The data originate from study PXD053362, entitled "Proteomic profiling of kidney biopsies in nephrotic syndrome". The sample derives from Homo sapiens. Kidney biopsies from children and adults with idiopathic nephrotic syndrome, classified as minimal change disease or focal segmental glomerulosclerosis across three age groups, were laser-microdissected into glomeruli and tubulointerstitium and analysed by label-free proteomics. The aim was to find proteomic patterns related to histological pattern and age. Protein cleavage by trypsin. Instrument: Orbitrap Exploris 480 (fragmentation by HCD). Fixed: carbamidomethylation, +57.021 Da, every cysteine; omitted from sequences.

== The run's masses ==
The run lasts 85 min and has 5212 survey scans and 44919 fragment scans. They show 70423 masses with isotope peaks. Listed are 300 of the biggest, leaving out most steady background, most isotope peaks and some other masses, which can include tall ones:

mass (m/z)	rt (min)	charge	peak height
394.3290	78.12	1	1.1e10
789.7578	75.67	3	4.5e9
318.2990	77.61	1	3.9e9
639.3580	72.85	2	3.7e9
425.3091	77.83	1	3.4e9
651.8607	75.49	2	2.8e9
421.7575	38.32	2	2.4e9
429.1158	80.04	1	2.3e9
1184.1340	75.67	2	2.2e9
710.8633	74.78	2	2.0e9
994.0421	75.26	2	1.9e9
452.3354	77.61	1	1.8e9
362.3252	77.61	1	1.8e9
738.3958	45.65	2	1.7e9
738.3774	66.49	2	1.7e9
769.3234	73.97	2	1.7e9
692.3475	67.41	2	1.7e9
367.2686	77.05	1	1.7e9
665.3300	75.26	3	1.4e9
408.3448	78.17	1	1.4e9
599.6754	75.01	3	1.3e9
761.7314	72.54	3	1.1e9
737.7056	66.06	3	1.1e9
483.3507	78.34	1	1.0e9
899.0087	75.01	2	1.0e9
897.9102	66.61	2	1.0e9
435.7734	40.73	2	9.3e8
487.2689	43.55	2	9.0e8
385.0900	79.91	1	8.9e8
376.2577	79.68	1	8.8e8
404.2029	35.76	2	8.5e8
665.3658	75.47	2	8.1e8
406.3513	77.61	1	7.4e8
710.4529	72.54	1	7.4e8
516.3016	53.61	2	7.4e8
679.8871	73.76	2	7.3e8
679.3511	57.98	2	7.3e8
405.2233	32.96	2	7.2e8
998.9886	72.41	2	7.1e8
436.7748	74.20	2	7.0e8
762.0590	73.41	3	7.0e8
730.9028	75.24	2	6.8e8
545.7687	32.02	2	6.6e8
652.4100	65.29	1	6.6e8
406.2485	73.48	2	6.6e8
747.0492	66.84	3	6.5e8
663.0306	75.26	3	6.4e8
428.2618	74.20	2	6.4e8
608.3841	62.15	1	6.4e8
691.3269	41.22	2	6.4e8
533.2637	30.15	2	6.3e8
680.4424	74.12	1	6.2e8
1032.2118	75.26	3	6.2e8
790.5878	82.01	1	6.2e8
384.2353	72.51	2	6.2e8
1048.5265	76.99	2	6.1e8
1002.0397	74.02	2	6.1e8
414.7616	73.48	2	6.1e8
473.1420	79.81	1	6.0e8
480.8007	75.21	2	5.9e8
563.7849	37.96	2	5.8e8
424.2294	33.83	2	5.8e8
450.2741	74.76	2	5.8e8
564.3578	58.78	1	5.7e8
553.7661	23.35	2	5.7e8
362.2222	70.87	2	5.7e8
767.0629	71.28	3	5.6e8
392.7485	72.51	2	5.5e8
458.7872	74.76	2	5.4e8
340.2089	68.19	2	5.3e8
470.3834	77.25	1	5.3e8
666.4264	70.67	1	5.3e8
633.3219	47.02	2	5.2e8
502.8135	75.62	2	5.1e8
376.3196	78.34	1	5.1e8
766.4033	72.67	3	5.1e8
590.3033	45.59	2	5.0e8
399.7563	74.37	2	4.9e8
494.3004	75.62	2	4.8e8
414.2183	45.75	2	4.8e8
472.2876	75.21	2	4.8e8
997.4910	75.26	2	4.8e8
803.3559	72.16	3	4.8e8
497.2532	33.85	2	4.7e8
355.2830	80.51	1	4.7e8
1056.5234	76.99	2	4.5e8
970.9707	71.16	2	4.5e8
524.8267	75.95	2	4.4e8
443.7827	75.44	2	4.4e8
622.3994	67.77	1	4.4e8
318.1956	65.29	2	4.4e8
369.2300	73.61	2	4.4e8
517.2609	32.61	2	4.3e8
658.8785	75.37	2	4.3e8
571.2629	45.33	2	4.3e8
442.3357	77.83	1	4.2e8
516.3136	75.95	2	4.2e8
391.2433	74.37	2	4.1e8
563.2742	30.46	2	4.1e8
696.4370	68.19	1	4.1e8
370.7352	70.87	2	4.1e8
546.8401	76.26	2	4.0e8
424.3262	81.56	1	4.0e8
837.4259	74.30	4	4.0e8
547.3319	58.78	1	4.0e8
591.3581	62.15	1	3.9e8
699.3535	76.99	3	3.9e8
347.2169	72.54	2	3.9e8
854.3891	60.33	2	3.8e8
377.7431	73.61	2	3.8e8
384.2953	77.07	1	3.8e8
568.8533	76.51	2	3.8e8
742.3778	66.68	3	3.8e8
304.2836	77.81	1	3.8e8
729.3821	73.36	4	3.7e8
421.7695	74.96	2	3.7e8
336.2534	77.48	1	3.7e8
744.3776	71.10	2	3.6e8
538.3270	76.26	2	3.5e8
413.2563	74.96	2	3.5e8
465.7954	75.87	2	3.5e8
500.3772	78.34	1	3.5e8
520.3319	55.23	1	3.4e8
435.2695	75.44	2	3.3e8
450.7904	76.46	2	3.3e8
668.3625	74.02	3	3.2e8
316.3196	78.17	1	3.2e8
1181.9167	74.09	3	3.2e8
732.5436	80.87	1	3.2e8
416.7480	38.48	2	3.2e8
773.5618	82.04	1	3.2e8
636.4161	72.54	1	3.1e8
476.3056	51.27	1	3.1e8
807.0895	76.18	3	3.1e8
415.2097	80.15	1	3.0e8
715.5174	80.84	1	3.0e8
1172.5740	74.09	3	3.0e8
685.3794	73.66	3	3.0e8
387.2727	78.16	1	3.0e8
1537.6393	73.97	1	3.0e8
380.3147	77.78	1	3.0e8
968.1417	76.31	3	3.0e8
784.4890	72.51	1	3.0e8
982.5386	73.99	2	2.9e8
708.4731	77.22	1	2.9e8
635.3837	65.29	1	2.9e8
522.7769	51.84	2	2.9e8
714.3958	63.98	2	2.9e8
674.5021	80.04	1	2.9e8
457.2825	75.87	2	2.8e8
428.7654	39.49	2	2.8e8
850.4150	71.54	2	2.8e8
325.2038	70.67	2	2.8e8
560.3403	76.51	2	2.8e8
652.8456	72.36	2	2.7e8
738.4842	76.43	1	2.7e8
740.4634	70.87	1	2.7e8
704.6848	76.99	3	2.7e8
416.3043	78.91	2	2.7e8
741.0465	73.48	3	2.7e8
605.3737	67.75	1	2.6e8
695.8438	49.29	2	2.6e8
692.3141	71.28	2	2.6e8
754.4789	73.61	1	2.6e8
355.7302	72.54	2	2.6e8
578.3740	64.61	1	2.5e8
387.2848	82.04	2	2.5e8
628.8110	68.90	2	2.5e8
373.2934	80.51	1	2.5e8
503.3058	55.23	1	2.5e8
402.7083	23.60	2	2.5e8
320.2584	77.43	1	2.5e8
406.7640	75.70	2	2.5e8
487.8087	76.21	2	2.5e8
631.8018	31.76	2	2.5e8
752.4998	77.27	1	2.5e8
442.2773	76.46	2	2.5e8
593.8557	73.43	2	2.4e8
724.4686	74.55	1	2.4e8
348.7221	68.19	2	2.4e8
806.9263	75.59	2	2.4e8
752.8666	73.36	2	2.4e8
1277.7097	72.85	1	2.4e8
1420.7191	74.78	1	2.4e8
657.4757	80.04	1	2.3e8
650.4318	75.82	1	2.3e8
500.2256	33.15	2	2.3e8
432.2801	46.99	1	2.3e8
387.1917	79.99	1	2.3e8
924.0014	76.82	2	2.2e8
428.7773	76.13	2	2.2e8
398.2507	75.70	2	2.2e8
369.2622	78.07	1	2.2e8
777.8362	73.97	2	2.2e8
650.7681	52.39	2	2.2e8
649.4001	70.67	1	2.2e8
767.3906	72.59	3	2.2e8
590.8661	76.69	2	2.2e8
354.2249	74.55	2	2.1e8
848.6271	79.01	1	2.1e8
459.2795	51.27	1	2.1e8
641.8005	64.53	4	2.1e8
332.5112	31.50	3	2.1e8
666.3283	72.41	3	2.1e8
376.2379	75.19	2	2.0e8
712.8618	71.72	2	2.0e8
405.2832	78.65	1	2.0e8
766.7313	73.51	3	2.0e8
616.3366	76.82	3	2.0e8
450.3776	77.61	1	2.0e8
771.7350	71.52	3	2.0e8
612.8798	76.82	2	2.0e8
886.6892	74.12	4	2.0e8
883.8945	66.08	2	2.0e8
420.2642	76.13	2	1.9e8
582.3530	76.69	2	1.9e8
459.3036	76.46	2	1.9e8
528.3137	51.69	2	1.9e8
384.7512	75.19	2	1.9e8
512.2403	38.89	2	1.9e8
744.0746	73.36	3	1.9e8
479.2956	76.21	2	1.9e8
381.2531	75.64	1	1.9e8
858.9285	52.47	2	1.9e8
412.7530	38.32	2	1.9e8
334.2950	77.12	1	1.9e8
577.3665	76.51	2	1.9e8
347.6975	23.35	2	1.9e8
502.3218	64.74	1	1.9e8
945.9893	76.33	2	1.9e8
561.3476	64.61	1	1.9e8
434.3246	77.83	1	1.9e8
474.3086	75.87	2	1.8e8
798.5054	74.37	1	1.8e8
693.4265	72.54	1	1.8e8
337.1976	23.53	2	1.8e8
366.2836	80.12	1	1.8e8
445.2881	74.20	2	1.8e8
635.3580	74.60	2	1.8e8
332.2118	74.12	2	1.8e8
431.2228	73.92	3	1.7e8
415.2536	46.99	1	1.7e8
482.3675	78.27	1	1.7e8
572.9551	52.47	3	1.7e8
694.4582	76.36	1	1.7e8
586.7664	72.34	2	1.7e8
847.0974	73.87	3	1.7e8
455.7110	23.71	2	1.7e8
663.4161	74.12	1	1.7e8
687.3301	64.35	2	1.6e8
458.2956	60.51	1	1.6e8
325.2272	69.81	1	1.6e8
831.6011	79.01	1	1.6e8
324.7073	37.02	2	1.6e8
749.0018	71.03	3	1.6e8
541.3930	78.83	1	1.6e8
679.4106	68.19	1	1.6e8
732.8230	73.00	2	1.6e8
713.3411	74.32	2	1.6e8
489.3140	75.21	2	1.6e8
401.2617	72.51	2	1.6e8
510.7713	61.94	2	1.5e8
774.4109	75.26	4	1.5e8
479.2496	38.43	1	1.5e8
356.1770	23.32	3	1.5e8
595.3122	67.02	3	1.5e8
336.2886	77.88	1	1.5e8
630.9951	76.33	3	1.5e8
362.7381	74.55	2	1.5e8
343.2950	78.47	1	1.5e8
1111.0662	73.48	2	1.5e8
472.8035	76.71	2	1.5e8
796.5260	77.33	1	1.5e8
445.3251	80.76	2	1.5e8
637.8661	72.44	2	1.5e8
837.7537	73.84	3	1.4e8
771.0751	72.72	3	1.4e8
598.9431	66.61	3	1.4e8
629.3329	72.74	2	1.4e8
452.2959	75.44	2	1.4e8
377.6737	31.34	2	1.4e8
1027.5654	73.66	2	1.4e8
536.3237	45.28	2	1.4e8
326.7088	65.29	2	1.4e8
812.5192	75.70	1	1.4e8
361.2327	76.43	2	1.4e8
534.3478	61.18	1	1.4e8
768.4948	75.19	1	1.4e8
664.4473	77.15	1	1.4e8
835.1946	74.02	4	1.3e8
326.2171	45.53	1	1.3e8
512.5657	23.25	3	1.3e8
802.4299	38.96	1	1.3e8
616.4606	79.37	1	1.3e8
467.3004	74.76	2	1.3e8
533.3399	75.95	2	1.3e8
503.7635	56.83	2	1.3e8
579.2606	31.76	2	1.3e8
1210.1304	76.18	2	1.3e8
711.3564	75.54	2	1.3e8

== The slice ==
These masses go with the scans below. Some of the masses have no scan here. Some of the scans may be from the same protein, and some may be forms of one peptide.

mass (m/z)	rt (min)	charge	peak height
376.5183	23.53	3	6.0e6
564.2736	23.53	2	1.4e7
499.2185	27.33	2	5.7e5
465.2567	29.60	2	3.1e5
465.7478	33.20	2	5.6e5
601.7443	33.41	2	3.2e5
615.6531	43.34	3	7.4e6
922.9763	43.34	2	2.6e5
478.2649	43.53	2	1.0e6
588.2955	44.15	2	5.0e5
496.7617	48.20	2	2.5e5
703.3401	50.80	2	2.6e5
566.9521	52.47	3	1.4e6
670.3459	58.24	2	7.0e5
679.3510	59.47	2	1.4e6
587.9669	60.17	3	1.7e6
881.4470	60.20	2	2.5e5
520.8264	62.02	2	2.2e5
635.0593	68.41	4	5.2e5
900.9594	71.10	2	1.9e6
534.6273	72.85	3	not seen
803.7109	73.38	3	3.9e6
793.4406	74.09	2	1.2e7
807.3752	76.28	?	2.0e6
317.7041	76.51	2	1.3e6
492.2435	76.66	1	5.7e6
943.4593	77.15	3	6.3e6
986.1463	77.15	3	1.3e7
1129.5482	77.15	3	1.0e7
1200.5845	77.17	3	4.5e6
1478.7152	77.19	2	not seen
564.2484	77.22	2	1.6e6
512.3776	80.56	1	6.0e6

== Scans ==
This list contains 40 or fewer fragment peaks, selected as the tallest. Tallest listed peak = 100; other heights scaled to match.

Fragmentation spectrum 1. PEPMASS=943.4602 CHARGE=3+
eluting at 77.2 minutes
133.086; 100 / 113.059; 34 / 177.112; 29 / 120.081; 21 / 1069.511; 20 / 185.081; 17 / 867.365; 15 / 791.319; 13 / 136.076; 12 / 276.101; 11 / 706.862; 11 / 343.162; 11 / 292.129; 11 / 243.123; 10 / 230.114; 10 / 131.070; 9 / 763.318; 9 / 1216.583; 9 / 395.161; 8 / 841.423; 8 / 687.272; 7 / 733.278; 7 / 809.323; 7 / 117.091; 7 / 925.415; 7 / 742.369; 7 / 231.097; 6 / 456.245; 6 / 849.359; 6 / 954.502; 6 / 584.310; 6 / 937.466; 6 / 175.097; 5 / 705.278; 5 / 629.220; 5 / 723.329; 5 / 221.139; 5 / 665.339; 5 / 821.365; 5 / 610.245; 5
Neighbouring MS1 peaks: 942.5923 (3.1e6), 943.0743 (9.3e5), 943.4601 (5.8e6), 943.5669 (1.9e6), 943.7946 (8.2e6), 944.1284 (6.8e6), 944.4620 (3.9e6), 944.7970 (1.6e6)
Best match: LDNLQQEIDFLTALYQAELSQM(ox)QT (highly likely)
Source protein: Keratin, type II cytoskeletal 1 (KRT1, P04264) (or a close relative), a common contaminant
Ion assignments:
120.081 → immonium F
1069.511 → b9
136.076 → immonium Y
343.162 → b3
230.114 → y2-H2O
1216.583 → b10
395.161 → y3
231.097 → y2-NH3
456.245 → b4
954.502 → b8
584.310 → b5
937.466 → parent-H2O 3+
723.329 → y6
610.245 → y5

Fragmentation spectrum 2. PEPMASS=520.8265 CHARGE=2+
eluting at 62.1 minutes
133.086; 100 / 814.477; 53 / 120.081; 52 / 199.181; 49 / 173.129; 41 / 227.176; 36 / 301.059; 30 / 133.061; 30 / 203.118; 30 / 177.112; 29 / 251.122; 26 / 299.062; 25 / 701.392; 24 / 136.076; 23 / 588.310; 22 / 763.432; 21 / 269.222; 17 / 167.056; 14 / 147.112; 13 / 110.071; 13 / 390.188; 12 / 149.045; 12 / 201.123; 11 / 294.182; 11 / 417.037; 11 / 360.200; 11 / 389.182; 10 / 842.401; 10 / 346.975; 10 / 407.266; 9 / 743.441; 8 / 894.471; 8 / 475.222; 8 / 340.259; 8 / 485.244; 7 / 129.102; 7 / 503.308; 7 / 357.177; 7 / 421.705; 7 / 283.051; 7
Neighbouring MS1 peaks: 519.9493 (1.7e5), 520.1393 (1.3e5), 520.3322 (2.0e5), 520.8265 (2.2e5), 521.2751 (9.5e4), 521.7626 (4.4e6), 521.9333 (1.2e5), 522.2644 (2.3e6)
Best match: IILLIDNAR (almost certain)
Source protein: Keratin, type I cytoskeletal 23 (KRT23, Q9C075) (or a close relative), a common contaminant
Ion assignments:
814.477 → y7
199.181 → a2
227.176 → b2
701.392 → y6
588.310 → y5
360.200 → y3
475.222 → y4
340.259 → b3

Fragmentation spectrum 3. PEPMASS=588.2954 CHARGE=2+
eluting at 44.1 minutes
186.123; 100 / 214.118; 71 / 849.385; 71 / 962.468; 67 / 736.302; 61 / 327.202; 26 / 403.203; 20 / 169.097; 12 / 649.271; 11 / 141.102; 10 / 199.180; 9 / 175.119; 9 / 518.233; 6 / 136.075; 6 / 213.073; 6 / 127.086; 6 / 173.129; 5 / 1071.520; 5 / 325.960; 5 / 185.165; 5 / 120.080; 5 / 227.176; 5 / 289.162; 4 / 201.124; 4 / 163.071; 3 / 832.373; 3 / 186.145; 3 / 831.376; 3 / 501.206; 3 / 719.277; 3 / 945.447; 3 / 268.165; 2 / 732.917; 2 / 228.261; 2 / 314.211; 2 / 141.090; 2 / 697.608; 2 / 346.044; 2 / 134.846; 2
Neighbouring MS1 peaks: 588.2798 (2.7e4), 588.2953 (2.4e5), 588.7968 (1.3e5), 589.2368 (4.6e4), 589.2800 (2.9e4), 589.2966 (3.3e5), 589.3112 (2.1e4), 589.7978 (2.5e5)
Best match: NVILSMDNNR (almost certain)
Source protein: Keratin, type II cytoskeletal 1 (KRT1, P04264) (or a close relative), a common contaminant
Ion assignments:
186.123 → a2
214.118 → b2
849.385 → y7
962.468 → y8
736.302 → y6
327.202 → b3
403.203 → y3
649.271 → y5
199.180 → IL-CO internal
175.119 → y1
518.233 → y4
173.129 → LS-CO internal
227.176 → IL internal
289.162 → y2
201.124 → LS internal
831.376 → y7-H2O
501.206 → y4-NH3
719.277 → y6-NH3
945.447 → y8-NH3

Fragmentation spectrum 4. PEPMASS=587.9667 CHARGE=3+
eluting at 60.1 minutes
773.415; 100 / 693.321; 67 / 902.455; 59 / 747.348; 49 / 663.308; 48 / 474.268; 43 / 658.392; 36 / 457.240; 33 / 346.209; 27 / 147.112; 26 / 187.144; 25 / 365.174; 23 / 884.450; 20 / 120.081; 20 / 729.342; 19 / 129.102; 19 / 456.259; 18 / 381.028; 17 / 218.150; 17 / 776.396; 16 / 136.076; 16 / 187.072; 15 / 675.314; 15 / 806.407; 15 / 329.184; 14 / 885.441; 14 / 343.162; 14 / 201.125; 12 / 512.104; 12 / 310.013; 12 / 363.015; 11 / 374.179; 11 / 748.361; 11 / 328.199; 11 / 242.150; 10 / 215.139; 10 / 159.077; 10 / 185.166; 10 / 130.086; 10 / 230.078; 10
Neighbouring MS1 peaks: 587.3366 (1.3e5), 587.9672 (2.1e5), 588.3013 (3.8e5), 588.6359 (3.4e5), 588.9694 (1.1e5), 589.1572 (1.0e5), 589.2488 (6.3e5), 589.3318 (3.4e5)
Best match: NK(hex)LNDLEDALQQAK (highly likely)
Source protein: Keratin, type II cytoskeletal 1 (KRT1, P04264) (or a close relative), a common contaminant
Ion assignments:
773.415 → y7
902.455 → y8
747.348 → b5
474.268 → y4
658.392 → y6
457.240 → y4-NH3
346.209 → y3
147.112 → y1
365.174 → b5-H2O 2+
884.450 → y8-H2O
729.342 → b5-H2O
129.102 → y1-H2O
456.259 → y4-H2O
218.150 → y2
187.072 → DA internal
329.184 → y3-NH3
885.441 → y8-NH3
343.162 → LND internal
201.125 → y2-NH3
374.179 → b5 2+
328.199 → y3-H2O
242.150 → LQ internal
159.077 → DA-CO internal
130.086 → y1-NH3
230.078 → ND internal

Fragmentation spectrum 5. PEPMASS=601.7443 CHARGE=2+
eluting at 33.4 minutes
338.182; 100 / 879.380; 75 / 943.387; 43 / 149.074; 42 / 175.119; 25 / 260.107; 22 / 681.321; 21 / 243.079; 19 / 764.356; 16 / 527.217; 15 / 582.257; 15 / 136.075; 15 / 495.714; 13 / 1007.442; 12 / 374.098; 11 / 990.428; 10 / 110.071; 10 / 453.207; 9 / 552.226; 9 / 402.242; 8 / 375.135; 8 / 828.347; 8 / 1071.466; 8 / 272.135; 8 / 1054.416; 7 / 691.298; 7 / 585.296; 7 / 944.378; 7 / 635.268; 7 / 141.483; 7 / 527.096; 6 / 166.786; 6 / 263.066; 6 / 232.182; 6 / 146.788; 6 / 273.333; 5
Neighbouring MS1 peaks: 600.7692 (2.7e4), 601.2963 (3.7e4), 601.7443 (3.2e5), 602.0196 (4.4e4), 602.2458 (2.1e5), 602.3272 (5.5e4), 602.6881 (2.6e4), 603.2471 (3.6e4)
Best match: MQDM(ox)VEDYR (almost certain)
Source protein: Keratin, type II cytoskeletal 1 (KRT1, P04264) (or a close relative), a common contaminant
Ion assignments:
338.182 → y2
879.380 → y7-CH4SO
943.387 → y7
175.119 → y1
260.107 → b2
681.321 → y5
243.079 → b2-NH3
764.356 → y6-CH4SO
527.217 → y8-H2O 2+
582.257 → y4
136.075 → immonium Y
1007.442 → y8-CH4SO
453.207 → y3
375.135 → b3
828.347 → y6
1054.416 → y8-NH3

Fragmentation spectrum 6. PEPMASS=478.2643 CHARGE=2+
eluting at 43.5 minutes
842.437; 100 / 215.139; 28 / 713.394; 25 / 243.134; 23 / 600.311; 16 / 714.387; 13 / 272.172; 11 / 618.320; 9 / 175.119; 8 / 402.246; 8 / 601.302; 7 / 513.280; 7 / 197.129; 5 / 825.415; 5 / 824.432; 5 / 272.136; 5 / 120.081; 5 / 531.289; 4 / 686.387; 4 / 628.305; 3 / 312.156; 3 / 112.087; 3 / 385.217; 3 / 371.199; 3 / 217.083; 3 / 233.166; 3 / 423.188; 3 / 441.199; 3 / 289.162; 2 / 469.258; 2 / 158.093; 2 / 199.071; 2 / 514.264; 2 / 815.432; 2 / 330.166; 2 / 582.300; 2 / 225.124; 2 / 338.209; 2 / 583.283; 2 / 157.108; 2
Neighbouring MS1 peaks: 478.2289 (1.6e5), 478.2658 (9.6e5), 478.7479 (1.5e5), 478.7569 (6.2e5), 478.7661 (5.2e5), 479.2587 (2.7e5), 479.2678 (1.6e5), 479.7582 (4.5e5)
Best match: IEIS(-h2o)ELNR (more likely than not); or IEISE(-h2o)LNR (less likely)
Too few site-determining ions to place the modification firmly.
Source protein: Keratin, type II cytoskeletal 1 (KRT1, P04264) (or a close relative), a common contaminant
Ion assignments for the first candidate:
842.437 → y7
215.139 → a2
713.394 → y6
243.134 → b2
600.311 → y5
175.119 → y1
402.246 → y3
513.280 → y4-H2O
825.415 → y7-NH3
824.432 → y7-H2O
272.136 → y2-NH3
531.289 → y4
312.156 → EIS(-h2o) internal
112.087 → immonium R-NH3
385.217 → y3-NH3
441.199 → EIS(-h2o)E internal
289.162 → y2
469.258 → parent-H2O 2+
158.093 → y1-NH3
199.071 → S(-h2o)E internal
514.264 → y4-NH3
582.300 → y5-H2O
225.124 → b2-H2O
338.209 → b3-H2O
583.283 → y5-NH3
157.108 → y1-H2O

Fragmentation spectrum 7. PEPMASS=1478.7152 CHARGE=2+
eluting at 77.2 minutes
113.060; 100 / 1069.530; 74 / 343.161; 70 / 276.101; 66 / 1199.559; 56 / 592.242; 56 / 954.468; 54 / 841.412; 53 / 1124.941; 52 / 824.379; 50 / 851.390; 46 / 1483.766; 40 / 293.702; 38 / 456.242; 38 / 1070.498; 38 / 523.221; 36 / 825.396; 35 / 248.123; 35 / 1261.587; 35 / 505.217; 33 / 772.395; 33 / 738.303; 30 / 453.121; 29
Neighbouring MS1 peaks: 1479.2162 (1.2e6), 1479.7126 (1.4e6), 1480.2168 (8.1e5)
Relative to scan 1, this peptide measures about 128.06 Da heavier. Shared peaks include scan 1's b3, b4 and b9. Shifted by that mass: that scan's y3 to 523.221 (y4 here), y5 to 738.303 (y6 here), y6 to 851.390 (y7 here).
Best match: LDNLQQEIDFLTALYQAELSQM(ox)QTQ (highly likely)
Source protein: Keratin, type II cytoskeletal 1 (KRT1, P04264) (or a close relative), a common contaminant
Ion assignments:
1069.530 → b9
343.161 → b3
276.101 → QM(ox) internal
1199.559 → b10-NH3
841.412 → b7
824.379 → b7-NH3
851.390 → y7
1483.766 → b13-H2O
456.242 → b4
523.221 → y4
248.123 → y2
505.217 → y4-H2O
738.303 → y6

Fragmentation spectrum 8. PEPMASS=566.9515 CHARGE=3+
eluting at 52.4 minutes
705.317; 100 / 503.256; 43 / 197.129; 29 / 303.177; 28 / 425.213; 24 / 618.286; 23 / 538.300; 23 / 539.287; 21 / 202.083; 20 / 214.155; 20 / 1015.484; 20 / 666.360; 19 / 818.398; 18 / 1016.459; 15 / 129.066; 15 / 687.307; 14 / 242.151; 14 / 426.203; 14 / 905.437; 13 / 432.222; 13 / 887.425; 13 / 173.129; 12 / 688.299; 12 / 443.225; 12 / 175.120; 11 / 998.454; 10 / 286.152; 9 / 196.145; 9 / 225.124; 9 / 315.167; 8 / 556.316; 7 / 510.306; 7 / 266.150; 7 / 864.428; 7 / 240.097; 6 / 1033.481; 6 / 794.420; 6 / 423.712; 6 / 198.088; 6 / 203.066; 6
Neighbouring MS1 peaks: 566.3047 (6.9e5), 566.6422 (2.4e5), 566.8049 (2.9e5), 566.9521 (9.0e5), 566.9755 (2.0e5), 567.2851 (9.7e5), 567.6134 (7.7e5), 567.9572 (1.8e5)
Best match: unassigned

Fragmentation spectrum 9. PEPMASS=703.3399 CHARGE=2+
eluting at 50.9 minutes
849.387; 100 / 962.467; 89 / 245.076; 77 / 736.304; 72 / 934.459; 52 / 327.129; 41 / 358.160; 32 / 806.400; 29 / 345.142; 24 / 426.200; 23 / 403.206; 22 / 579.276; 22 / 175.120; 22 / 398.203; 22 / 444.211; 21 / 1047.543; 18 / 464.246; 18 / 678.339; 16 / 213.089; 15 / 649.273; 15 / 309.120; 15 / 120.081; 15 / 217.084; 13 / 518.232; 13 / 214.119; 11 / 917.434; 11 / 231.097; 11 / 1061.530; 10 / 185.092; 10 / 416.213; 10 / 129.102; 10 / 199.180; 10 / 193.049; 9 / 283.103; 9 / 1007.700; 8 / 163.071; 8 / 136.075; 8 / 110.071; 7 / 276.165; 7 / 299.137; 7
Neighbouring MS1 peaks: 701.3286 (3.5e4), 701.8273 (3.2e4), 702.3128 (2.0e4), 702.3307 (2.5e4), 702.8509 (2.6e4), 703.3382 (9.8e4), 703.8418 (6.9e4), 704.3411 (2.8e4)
Relative to scan 3, the neutral mass is about 230.09 Da heavier. Recurring here: scan 3's y1, y3, y4, y5, y6, y7 and y8. Moved by the same mass: scan 3's b2 to 444.211 (b4 here).
Best match: ETNVILSMDNNR (almost certain)
Source protein: Keratin, type II cytoskeletal 1 (KRT1, P04264) (or a close relative), a common contaminant
Ion assignments:
849.387 → y7
962.467 → y8
736.304 → y6
327.129 → b3-H2O
345.142 → b3
426.200 → b4-H2O
403.206 → y3
175.120 → y1
444.211 → b4
213.089 → b2-H2O
649.273 → y5
518.232 → y4
214.119 → NV internal
231.097 → b2
1061.530 → y9
416.213 → a4

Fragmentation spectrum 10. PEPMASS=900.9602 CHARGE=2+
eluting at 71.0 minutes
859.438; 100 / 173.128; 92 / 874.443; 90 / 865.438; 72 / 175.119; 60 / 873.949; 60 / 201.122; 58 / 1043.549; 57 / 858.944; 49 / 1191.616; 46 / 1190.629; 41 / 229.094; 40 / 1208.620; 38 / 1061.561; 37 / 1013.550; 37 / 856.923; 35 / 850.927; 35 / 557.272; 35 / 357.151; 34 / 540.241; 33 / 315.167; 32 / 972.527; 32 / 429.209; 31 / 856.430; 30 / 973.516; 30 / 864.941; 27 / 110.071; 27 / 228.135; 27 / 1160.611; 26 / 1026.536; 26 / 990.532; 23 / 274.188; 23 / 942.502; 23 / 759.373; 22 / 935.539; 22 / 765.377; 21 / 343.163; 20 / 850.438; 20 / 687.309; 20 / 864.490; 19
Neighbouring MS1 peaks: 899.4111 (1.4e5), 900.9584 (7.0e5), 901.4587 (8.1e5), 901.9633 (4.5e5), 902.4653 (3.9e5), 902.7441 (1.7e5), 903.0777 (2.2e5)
Best match: SLNNQFASFIDK(hex)VR (more likely than not)
Source protein: Keratin, type II cytoskeletal 1 (KRT1, P04264) (or a close relative), a common contaminant, if the peptide is right
Ion assignments:
173.128 → a2
175.119 → y1
201.122 → b2
557.272 → b5
357.151 → NNQ internal
540.241 → b5-NH3
315.167 → b3
429.209 → b4
1026.536 → y7
274.188 → y2
687.309 → b6-NH3

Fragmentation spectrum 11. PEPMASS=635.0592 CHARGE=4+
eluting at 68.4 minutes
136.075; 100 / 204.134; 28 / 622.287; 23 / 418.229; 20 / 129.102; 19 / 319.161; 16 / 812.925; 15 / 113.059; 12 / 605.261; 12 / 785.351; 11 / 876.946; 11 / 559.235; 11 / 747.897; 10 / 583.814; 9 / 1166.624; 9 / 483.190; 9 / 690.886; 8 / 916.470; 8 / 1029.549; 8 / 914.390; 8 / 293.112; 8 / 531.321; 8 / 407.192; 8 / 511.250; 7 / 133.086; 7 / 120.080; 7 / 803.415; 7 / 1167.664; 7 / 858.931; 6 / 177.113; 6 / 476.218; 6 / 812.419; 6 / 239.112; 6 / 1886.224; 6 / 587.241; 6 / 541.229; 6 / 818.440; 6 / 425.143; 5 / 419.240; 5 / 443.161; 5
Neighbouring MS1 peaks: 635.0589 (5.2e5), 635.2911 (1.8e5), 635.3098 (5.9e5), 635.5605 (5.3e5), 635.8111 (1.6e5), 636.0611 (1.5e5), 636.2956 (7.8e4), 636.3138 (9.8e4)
Best match: KDYSQYEENITHLQEQIVDGK (almost certain)
Source protein: Keratin, type I cytoskeletal 23 (KRT23, Q9C075) (or a close relative), a common contaminant
Ion assignments:
136.075 → immonium Y
204.134 → y2
622.287 → b5
418.229 → y4
129.102 → y1-H2O
319.161 → y3
605.261 → b5-NH3
785.351 → b6
876.946 → y15 2+
747.897 → y13 2+
583.814 → y10 2+
1166.624 → y10
690.886 → y12 2+
916.470 → y8
1029.549 → y9
914.390 → b7
293.112 → YE internal
531.321 → y5
407.192 → b3
803.415 → y14-H2O 2+
476.218 → b4-H2O
812.419 → y14 2+
239.112 → TH internal

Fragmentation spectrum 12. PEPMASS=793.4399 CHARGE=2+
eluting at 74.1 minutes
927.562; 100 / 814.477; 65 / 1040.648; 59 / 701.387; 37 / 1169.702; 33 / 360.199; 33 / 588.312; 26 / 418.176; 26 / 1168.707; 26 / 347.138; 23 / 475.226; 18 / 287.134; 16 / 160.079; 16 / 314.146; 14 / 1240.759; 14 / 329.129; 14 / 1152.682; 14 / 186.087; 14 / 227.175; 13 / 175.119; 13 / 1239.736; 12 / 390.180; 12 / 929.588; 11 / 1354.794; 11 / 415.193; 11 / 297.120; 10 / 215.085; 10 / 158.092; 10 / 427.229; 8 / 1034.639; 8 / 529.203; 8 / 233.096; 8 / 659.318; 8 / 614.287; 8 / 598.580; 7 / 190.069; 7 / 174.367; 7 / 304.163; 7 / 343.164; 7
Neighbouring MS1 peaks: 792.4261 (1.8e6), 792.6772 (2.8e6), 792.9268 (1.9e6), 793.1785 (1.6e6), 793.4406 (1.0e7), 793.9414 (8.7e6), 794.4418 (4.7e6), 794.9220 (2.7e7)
Against scan 2, this peptide measures about 545.23 Da heavier. Recurring here: scan 2's y3, y4, y5, y6 and y7.
Best match: MTNAQIILLIDNAR (almost certain)
Source protein: Keratin, type I cytoskeletal 23 (KRT23, Q9C075) (or a close relative), a common contaminant
Ion assignments:
927.562 → y8
814.477 → y7
1040.648 → y9
701.387 → y6
1169.702 → y10 13C
360.199 → y3
588.312 → y5
418.176 → b4
1168.707 → y10
347.138 → b3
475.226 → y4
287.134 → TNA internal
314.146 → NAQ internal
329.129 → b3-H2O
186.087 → NA internal
227.175 → II internal
175.119 → y1
1239.736 → y11
390.180 → a4
415.193 → TNAQ internal
215.085 → b2-H2O
158.092 → y1-NH3
427.229 → NAQI internal
529.203 → b5-NH3
233.096 → b2
659.318 → b6
343.164 → IDN internal

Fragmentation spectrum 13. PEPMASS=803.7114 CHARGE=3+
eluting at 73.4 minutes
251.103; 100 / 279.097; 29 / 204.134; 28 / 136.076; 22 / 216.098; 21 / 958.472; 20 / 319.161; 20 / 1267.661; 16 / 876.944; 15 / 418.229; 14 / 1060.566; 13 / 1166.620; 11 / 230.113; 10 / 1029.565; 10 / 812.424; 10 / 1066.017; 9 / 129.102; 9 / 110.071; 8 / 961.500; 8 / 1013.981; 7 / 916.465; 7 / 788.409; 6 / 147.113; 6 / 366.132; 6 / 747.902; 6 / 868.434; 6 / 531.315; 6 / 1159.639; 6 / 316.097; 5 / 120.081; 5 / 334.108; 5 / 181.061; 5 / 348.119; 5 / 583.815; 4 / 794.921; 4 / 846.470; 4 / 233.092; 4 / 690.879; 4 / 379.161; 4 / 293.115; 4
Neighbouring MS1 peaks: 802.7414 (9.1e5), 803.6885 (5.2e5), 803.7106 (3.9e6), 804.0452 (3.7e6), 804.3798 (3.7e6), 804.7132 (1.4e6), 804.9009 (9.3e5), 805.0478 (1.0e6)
Compared with scan 11, the neutral mass is about 128.10 Da lighter. Shared peaks include scan 11's y8, y9, y10, y10 2+, y12 2+, y13 2+, y14 2+ and y15 2+. Moved by the same mass: that scan's b3 to 279.097 (b2 here).
Best match: DYSQYEENITHLQEQIVDGK (almost certain)
Source protein: Keratin, type I cytoskeletal 23 (KRT23, Q9C075) (or a close relative), a common contaminant
Ion assignments:
251.103 → a2
279.097 → b2
204.134 → y2
136.076 → immonium Y
216.098 → SQ internal
958.472 → y16 2+
319.161 → y3
1267.661 → y11
876.944 → y15 2+
418.229 → y4
1166.620 → y10
1029.565 → y9
812.424 → y14 2+
1066.017 → y18 2+
129.102 → y1-H2O
110.071 → immonium H
1013.981 → y17-NH3 2+
916.465 → y8
788.409 → y7
147.113 → y1
366.132 → b3
747.902 → y13 2+
868.434 → y15-NH3 2+
531.315 → y5
348.119 → b3-H2O
583.815 → y10 2+
690.879 → y12 2+
379.161 → YSQ internal
293.115 → YE internal

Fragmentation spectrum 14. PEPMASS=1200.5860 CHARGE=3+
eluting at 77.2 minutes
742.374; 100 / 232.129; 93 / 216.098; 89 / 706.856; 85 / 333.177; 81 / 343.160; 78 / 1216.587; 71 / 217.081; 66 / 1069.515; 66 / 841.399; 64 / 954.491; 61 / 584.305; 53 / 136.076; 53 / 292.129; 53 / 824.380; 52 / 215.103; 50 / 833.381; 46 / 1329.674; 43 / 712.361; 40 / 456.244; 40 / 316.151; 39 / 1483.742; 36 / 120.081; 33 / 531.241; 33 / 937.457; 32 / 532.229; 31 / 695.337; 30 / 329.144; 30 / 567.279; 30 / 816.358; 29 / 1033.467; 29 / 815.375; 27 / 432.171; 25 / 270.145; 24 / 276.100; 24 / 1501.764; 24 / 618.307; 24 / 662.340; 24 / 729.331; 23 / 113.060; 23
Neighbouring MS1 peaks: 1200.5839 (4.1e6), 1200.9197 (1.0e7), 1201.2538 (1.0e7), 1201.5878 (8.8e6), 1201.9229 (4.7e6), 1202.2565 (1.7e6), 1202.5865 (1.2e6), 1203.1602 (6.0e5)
Relative to scan 7, this peptide measures about 643.32 Da heavier. Shared peaks include scan 7's b3, b4, b7 and b9.
Best match: LDNLQQEIDFLTALYQAELSQM(ox)QTQISETNV (highly likely)
Source protein: Keratin, type II cytoskeletal 1 (KRT1, P04264) (or a close relative), a common contaminant
Ion assignments:
232.129 → y2
216.098 → SQ internal
333.177 → y3
343.160 → b3
1216.587 → b10
217.081 → SE internal
1069.515 → b9
841.399 → b7
954.491 → b8
584.305 → b5
136.076 → immonium Y
292.129 → YQ internal
824.380 → b7-NH3
215.103 → y2-NH3
1329.674 → b11
712.361 → b6
456.244 → b4
316.151 → y3-NH3
1483.742 → b13-H2O
120.081 → immonium F
531.241 → y5-H2O
937.457 → b8-NH3
532.229 → y5-NH3
695.337 → b6-NH3
329.144 → QAE internal
567.279 → b5-NH3
432.171 → SETN internal
276.100 → QM(ox) internal
1501.764 → b13
662.340 → y6

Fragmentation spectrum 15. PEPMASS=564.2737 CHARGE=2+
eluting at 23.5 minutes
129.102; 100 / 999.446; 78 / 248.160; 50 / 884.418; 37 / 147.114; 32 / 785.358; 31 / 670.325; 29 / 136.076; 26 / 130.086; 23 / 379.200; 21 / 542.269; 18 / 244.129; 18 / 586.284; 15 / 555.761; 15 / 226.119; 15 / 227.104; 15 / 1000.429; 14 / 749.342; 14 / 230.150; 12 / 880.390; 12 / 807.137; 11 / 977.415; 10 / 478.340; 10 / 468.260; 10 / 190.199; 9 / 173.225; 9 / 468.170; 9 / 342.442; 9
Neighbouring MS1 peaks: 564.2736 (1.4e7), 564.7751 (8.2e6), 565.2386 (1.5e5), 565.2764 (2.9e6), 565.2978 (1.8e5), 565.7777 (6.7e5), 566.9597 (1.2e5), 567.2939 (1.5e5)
Best match: KDVDGAYMTK (almost certain)
Source protein: Keratin, type II cytoskeletal 1 (KRT1, P04264) (or a close relative), a common contaminant
Ion assignments:
129.102 → y1-H2O
999.446 → y9
248.160 → y2
884.418 → y8
147.114 → y1
785.358 → y7
670.325 → y6
136.076 → immonium Y
130.086 → y1-NH3
379.200 → y3
542.269 → y4
244.129 → b2
586.284 → b6
555.761 → parent-NH3 2+
226.119 → b2-H2O
227.104 → b2-NH3
749.342 → b7
230.150 → y2-H2O
880.390 → b8

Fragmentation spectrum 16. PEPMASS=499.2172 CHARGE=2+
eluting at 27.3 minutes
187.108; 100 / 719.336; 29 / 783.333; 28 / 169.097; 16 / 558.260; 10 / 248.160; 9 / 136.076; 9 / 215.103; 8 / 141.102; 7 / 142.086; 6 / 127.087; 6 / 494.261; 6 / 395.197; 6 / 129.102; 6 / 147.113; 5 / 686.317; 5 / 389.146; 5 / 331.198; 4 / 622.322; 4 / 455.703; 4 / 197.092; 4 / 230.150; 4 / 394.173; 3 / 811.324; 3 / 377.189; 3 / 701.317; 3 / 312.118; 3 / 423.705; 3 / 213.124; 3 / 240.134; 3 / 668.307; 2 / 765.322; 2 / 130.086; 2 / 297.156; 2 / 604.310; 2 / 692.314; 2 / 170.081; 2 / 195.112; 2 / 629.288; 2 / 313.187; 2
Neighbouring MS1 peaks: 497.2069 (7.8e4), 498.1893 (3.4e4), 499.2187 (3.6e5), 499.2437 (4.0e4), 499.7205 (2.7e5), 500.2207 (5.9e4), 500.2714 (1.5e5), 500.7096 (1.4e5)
Best match: DVD(-h2o)GAYM(ox)TK (highly likely)
Source protein: Keratin, type II cytoskeletal 1 (KRT1, P04264) (or a close relative), a common contaminant
Ion assignments:
187.108 → a2
719.336 → y7-CH4SO
783.333 → y7
558.260 → y4
248.160 → y2
136.076 → immonium Y
215.103 → b2
494.261 → y4-CH4SO
395.197 → y3
129.102 → y1-H2O
147.113 → y1
686.317 → y6
389.146 → D(-h2o)GAY internal
331.198 → y3-CH4SO
622.322 → y6-CH4SO
197.092 → b2-H2O
230.150 → y2-H2O
377.189 → y3-H2O
312.118 → b3
668.307 → y6-H2O
765.322 → y7-H2O
130.086 → y1-NH3

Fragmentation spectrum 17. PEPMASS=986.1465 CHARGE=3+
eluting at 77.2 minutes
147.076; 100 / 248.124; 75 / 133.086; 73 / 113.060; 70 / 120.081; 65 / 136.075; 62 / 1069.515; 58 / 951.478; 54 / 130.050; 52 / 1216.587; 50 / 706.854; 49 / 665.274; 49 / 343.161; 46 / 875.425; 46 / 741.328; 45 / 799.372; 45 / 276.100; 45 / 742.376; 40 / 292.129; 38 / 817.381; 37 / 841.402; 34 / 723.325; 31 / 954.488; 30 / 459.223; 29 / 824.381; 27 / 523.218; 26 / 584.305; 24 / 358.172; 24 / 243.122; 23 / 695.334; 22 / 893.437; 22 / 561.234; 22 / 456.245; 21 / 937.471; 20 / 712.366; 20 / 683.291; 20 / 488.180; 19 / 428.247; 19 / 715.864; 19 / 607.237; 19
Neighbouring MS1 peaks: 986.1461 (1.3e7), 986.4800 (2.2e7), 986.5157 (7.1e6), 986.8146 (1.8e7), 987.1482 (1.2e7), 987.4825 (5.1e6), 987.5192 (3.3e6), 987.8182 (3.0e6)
The same neutral mass as scan 7, in a different charge state and at about the same time. Shared peaks include scan 7's b3, b4, b7, b9, y2 and y4.
Best match: LDNLQQEIDFLTALYQAELSQM(ox)QTQ (highly likely)
Source protein: Keratin, type II cytoskeletal 1 (KRT1, P04264) (or a close relative), a common contaminant
Ion assignments:
147.076 → y1
248.124 → y2
120.081 → immonium F
136.075 → immonium Y
1069.515 → b9
130.050 → y1-NH3
1216.587 → b10
343.161 → b3
276.100 → QM(ox) internal
292.129 → YQ internal
841.402 → b7
954.488 → b8
459.223 → y4-CH4SO
824.381 → b7-NH3
523.218 → y4
584.305 → b5
358.172 → y3-H2O
695.334 → b6-NH3
456.245 → b4
712.366 → b6
428.247 → a4

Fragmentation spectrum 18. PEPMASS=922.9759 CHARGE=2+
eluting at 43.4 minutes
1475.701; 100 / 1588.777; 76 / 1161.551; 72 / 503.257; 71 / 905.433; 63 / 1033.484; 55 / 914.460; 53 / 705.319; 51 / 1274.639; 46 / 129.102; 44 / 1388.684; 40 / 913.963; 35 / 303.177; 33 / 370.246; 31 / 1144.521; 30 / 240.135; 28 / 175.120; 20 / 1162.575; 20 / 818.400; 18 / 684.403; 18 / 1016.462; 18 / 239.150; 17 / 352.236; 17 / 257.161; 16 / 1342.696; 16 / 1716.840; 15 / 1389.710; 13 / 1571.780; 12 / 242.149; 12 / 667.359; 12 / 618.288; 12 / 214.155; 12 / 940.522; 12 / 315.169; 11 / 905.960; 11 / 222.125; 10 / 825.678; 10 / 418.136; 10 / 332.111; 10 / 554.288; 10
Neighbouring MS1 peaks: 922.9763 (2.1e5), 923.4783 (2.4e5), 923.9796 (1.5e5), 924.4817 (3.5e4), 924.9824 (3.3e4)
Best match: KQISNLQQSISDAEQR (almost certain)
Source protein: Keratin, type II cytoskeletal 1 (KRT1, P04264) (or a close relative), a common contaminant
Ion assignments:
1475.701 → y13
1588.777 → y14
1161.551 → y10
503.257 → y4
905.433 → y8
1033.484 → y9
914.460 → parent-NH3 2+
705.319 → y6
1274.639 → y11
1388.684 → y12
913.963 → parent-H2O 2+
303.177 → y2
370.246 → b3
1144.521 → y10-NH3
240.135 → b2-NH3
175.120 → y1
818.400 → y7
684.403 → b6
1016.462 → y9-NH3
239.150 → b2-H2O
352.236 → b3-H2O
257.161 → b2
1342.696 → b12
1716.840 → y15
1571.780 → y14-NH3
242.149 → QI internal
618.288 → y5
214.155 → QI-CO internal
940.522 → b8
315.169 → ISN internal
554.288 → b5-NH3

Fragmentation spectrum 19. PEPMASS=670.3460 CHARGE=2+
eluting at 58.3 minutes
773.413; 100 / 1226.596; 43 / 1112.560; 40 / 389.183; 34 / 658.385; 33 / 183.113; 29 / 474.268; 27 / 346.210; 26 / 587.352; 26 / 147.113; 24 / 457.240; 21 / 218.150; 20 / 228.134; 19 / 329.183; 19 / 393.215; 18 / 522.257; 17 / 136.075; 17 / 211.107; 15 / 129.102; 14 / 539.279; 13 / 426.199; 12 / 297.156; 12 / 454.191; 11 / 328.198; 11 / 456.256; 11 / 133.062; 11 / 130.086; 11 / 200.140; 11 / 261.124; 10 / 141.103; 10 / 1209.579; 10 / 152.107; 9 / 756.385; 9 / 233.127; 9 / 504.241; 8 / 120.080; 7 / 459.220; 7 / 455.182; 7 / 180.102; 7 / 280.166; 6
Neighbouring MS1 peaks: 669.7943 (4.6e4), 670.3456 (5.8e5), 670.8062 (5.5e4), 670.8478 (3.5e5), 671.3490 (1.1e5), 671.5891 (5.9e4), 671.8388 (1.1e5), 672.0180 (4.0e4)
Best match: LND(-h2o)LEDALQQAK (about even); or LNDLE(-h2o)DALQQAK (about even)
Too few site-determining ions to place the modification firmly.
Source protein: Keratin, type II cytoskeletal 1 (KRT1, P04264) (or a close relative), a common contaminant
Ion assignments for the first candidate:
773.413 → y7
1226.596 → y11
1112.560 → y10
658.385 → y6
474.268 → y4
346.210 → y3
587.352 → y5
147.113 → y1
457.240 → y4-NH3
218.150 → y2
228.134 → b2
329.183 → y3-NH3
211.107 → b2-NH3
129.102 → y1-H2O
297.156 → a3
454.191 → ND(-h2o)LE internal
328.198 → y3-H2O
456.256 → y4-H2O
130.086 → y1-NH3
200.140 → a2
1209.579 → y11-NH3
756.385 → y7-NH3

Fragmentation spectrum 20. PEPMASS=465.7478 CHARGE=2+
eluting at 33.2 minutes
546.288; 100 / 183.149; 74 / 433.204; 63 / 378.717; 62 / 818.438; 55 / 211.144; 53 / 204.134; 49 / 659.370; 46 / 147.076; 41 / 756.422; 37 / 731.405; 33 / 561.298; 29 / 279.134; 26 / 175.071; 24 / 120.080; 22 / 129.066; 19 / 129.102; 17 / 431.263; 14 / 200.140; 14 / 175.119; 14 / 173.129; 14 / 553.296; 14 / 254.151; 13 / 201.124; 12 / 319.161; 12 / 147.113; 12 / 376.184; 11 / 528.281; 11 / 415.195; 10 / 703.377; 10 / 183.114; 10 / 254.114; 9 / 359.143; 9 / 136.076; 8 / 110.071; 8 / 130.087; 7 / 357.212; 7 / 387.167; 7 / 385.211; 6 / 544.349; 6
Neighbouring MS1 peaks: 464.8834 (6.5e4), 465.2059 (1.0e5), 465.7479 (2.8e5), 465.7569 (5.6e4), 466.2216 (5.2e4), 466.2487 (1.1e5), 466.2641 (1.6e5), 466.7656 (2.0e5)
Best match: SSPLLGGN(deam)GK (almost certain)
Source protein: Keratin, type I cytoskeletal 23 (KRT23, Q9C075) (or a close relative), a common contaminant
Ion assignments:
546.288 → y6
183.149 → PL-CO internal
433.204 → y5
378.717 → y8 2+
211.144 → PL internal
204.134 → y2
659.370 → y7
147.076 → a2
756.422 → y8
175.071 → b2
129.102 → y1-H2O
553.296 → PLLGGN(deam) internal
319.161 → y3
147.113 → y1
376.184 → y4
254.114 → b3-H2O
130.087 → y1-NH3
357.212 → a4
385.211 → b4

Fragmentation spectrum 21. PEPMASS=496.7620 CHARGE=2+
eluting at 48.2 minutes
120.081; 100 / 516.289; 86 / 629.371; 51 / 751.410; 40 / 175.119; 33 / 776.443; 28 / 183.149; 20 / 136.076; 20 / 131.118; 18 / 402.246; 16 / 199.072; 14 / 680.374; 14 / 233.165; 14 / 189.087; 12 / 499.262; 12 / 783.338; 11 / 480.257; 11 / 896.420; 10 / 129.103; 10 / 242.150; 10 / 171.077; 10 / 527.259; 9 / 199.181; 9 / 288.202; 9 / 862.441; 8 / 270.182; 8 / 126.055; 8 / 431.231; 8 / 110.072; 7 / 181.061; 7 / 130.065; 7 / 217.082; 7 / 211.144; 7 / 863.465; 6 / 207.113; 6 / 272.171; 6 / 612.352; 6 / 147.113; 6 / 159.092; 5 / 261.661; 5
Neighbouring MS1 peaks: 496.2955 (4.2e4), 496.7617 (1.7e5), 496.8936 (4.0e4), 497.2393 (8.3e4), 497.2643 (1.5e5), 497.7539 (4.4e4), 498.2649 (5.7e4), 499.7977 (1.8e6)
Best match: ESFINNLR (almost certain)
Source protein: Keratin, type II cytoskeletal 1 (KRT1, P04264) (or a close relative), a common contaminant
Ion assignments:
120.081 → immonium F
516.289 → y4
629.371 → y5
175.119 → y1
776.443 → y6
402.246 → y3
199.072 → b2-H2O
189.087 → a2
499.262 → y4-NH3
288.202 → y2
217.082 → b2
863.465 → y7
612.352 → y5-NH3

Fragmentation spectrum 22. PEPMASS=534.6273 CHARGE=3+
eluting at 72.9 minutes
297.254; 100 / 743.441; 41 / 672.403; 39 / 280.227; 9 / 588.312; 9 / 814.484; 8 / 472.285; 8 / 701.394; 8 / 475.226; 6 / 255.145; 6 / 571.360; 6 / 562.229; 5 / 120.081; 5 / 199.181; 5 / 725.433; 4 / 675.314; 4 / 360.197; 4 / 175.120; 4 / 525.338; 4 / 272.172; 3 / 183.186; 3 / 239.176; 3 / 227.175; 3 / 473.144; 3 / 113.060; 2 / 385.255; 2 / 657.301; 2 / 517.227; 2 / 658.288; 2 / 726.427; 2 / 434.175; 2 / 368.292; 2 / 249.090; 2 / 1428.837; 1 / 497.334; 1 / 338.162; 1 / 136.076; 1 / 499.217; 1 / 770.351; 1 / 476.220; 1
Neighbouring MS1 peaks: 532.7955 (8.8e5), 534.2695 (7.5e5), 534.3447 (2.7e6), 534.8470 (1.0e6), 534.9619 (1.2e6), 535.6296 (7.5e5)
Relative to scan 12, this peptide measures about 15.99 Da heavier. Recurring here: scan 12's y1, y3, y4, y5, y6 and y7. Shifted by that mass: that scan's b2 to 249.090, b4 to 434.175, b6 to 675.314.
Best match: M(ox)TNAQIILLIDNAR (almost certain)
Source protein: Keratin, type I cytoskeletal 23 (KRT23, Q9C075) (or a close relative), a common contaminant
Ion assignments:
588.312 → y5
814.484 → y7
701.394 → y6
475.226 → y4
562.229 → b5
675.314 → b6
360.197 → y3
175.120 → y1
657.301 → b6-H2O
658.288 → b6-NH3
434.175 → b4
249.090 → b2

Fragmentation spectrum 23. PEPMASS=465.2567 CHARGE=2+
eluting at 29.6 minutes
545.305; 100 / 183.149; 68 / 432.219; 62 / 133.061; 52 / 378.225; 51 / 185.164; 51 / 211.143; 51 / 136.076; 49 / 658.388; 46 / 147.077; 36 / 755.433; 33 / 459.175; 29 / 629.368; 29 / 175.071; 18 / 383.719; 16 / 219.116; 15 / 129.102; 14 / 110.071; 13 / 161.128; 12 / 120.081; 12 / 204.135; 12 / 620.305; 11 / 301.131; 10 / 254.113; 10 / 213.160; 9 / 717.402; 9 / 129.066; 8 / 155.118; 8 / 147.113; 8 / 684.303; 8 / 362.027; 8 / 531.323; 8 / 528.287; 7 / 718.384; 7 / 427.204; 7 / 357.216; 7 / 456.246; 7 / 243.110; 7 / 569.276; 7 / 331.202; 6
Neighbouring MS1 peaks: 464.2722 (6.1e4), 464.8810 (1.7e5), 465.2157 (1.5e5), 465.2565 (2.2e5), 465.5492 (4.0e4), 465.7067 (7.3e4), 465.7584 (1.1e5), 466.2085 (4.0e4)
Compared with scan 20, this peptide measures about 0.98 Da lighter. The peaks in common include scan 20's b2, y1 and y2. Moved by the same mass, divided by the ion's charge: scan 20's y5 to 432.219, y6 to 545.305, y7 to 658.388, y8 2+ to 378.225.
Best match: SSPLLGGNGK (almost certain)
Source protein: Keratin, type I cytoskeletal 23 (KRT23, Q9C075) (or a close relative), a common contaminant
Ion assignments:
545.305 → y6
183.149 → PL-CO internal
432.219 → y5
378.225 → y8 2+
211.143 → PL internal
658.388 → y7
147.077 → a2
175.071 → b2
129.102 → y1-H2O
204.135 → y2
254.113 → b3-H2O
147.113 → y1

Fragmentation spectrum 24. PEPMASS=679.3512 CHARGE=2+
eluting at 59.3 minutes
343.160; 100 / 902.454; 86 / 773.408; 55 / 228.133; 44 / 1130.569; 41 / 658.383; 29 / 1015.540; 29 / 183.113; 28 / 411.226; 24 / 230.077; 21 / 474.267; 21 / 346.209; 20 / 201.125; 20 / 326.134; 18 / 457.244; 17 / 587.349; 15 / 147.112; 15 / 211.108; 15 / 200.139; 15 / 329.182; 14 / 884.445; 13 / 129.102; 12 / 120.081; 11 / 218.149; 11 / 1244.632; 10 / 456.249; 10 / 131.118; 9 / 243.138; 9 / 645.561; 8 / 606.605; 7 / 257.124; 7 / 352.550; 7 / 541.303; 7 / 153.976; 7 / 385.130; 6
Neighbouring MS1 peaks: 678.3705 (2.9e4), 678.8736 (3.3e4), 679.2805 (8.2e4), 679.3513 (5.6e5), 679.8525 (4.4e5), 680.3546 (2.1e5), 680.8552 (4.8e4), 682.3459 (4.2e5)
Relative to scan 4, the neutral mass is about 404.19 Da lighter. Shared peaks include that scan's y1, y2, y3, y4, y6, y7 and y8. Moved by the same mass: scan 4's b5 to 343.160 (b3 here).
Best match: LNDLEDALQQAK (almost certain)
Source protein: Keratin, type II cytoskeletal 1 (KRT1, P04264) (or a close relative), a common contaminant
Ion assignments:
343.160 → b3
902.454 → y8
773.408 → y7
228.133 → b2
1130.569 → y10
658.383 → y6
1015.540 → y9
230.077 → ND internal
474.267 → y4
346.209 → y3
201.125 → y2-NH3
326.134 → b3-NH3
457.244 → y4-NH3
587.349 → y5
147.112 → y1
211.108 → b2-NH3
200.139 → a2
329.182 → y3-NH3
884.445 → b8
129.102 → y1-H2O
218.149 → y2
456.249 → b4
257.124 → QQ internal

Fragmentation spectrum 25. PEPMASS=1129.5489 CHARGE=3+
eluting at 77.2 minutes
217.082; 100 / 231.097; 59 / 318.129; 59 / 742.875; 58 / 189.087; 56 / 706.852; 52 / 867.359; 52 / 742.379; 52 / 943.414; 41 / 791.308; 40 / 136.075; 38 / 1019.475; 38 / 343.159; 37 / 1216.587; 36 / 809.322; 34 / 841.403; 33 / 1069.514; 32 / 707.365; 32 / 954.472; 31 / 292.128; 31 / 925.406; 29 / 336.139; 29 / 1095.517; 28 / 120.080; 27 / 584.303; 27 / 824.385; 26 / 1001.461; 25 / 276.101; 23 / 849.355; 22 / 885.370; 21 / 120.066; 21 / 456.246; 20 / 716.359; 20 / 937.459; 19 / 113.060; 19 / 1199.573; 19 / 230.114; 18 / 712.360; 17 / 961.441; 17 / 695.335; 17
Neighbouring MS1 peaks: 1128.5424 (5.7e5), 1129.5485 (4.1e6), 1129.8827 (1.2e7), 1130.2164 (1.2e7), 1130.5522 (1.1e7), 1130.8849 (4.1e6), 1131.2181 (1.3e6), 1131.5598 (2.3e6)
Compared with scan 14, this peptide measures about 213.11 Da lighter. The two peak together, so the shorter may have broken off the longer in the ion source. Shared peaks include that scan's b3, b4, b5, b6, b7, b8, b9 and b10. Moved by the same mass: that scan's y3 to 120.066 (y1 here).
Best match: LDNLQQEIDFLTALYQAELSQM(ox)QTQISET (highly likely)
Source protein: Keratin, type II cytoskeletal 1 (KRT1, P04264) (or a close relative), a common contaminant
Ion assignments:
217.082 → SE internal
231.097 → y2-H2O
318.129 → y3-H2O
189.087 → SE-CO internal
136.075 → immonium Y
343.159 → b3
1216.587 → b10
841.403 → b7
1069.514 → b9
954.472 → b8
292.128 → YQ internal
336.139 → y3
120.080 → immonium F
584.303 → b5
824.385 → b7-NH3
276.101 → QM(ox) internal
120.066 → y1
456.246 → b4
937.459 → b8-NH3
1199.573 → b10-NH3
230.114 → QT internal
712.360 → b6
695.335 → b6-NH3

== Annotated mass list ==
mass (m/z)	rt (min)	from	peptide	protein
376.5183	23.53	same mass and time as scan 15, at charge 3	KDVDGAYMTK	KRT1 (or a close relative), a contaminant
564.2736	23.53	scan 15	KDVDGAYMTK	KRT1 (or a close relative), a contaminant
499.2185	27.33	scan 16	DVD(-h2o)GAYM(ox)TK	KRT1 (or a close relative), a contaminant
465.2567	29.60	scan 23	SSPLLGGNGK	KRT23 (or a close relative), a contaminant
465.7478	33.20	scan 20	SSPLLGGN(deam)GK	KRT23 (or a close relative), a contaminant
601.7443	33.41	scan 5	MQDM(ox)VEDYR	KRT1 (or a close relative), a contaminant
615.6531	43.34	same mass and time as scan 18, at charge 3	KQISNLQQSISDAEQR	KRT1 (or a close relative), a contaminant
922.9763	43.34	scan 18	KQISNLQQSISDAEQR	KRT1 (or a close relative), a contaminant
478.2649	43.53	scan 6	IEIS(-h2o)ELNR (site uncertain)	KRT1 (or a close relative), a contaminant
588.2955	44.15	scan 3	NVILSMDNNR	KRT1 (or a close relative), a contaminant
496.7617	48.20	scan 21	ESFINNLR	KRT1 (or a close relative), a contaminant
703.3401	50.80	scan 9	ETNVILSMDNNR	KRT1 (or a close relative), a contaminant
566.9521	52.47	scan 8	unlabelled	-
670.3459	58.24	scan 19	LND(-h2o)LEDALQQAK (site uncertain)	KRT1 (or a close relative), a contaminant
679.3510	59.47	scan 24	LNDLEDALQQAK	KRT1 (or a close relative), a contaminant
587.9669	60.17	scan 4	NK(hex)LNDLEDALQQAK	KRT1 (or a close relative), a contaminant
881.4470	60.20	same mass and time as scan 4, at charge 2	NK(hex)LNDLEDALQQAK	KRT1 (or a close relative), a contaminant
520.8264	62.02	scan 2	IILLIDNAR	KRT23 (or a close relative), a contaminant
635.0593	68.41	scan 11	KDYSQYEENITHLQEQIVDGK	KRT23 (or a close relative), a contaminant
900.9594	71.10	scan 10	SLNNQFASFIDK(hex)VR (uncertain)	KRT1 (or a close relative), a contaminant, if the peptide is right
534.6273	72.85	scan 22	M(ox)TNAQIILLIDNAR	KRT23 (or a close relative), a contaminant
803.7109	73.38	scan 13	DYSQYEENITHLQEQIVDGK	KRT23 (or a close relative), a contaminant
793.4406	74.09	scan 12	MTNAQIILLIDNAR	KRT23 (or a close relative), a contaminant
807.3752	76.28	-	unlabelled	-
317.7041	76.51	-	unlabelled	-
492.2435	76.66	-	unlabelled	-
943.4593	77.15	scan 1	LDNLQQEIDFLTALYQAELSQM(ox)QT	KRT1 (or a close relative), a contaminant
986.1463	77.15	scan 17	LDNLQQEIDFLTALYQAELSQM(ox)QTQ	KRT1 (or a close relative), a contaminant
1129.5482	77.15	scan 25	LDNLQQEIDFLTALYQAELSQM(ox)QTQISET	KRT1 (or a close relative), a contaminant
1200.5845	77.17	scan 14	LDNLQQEIDFLTALYQAELSQM(ox)QTQISETNV	KRT1 (or a close relative), a contaminant
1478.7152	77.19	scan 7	LDNLQQEIDFLTALYQAELSQM(ox)QTQ	KRT1 (or a close relative), a contaminant
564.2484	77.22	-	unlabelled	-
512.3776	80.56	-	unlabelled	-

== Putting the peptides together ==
- Scans 1, 3, 4, 5, 6, 7, 9, 14, 15, 16, 17, 18, 19, 21, 24 and 25: 14 peptides of Keratin, type II cytoskeletal 1 (KRT1, P04264), a common contaminant. These scans cover residues 232-239, 259-267, 289-298, 305-343, 396-403, 417-432 and 442-455 of its 644 residues. 2 of the peptides could also come from a close relative. Scan 10 may belong here too.
- Scans 2, 11, 12, 13, 20, 22 and 23: 5 peptides of Keratin, type I cytoskeletal 23 (KRT23, Q9C075), a common contaminant. These scans cover residues 64-73 and 117-151 of its 422 residues.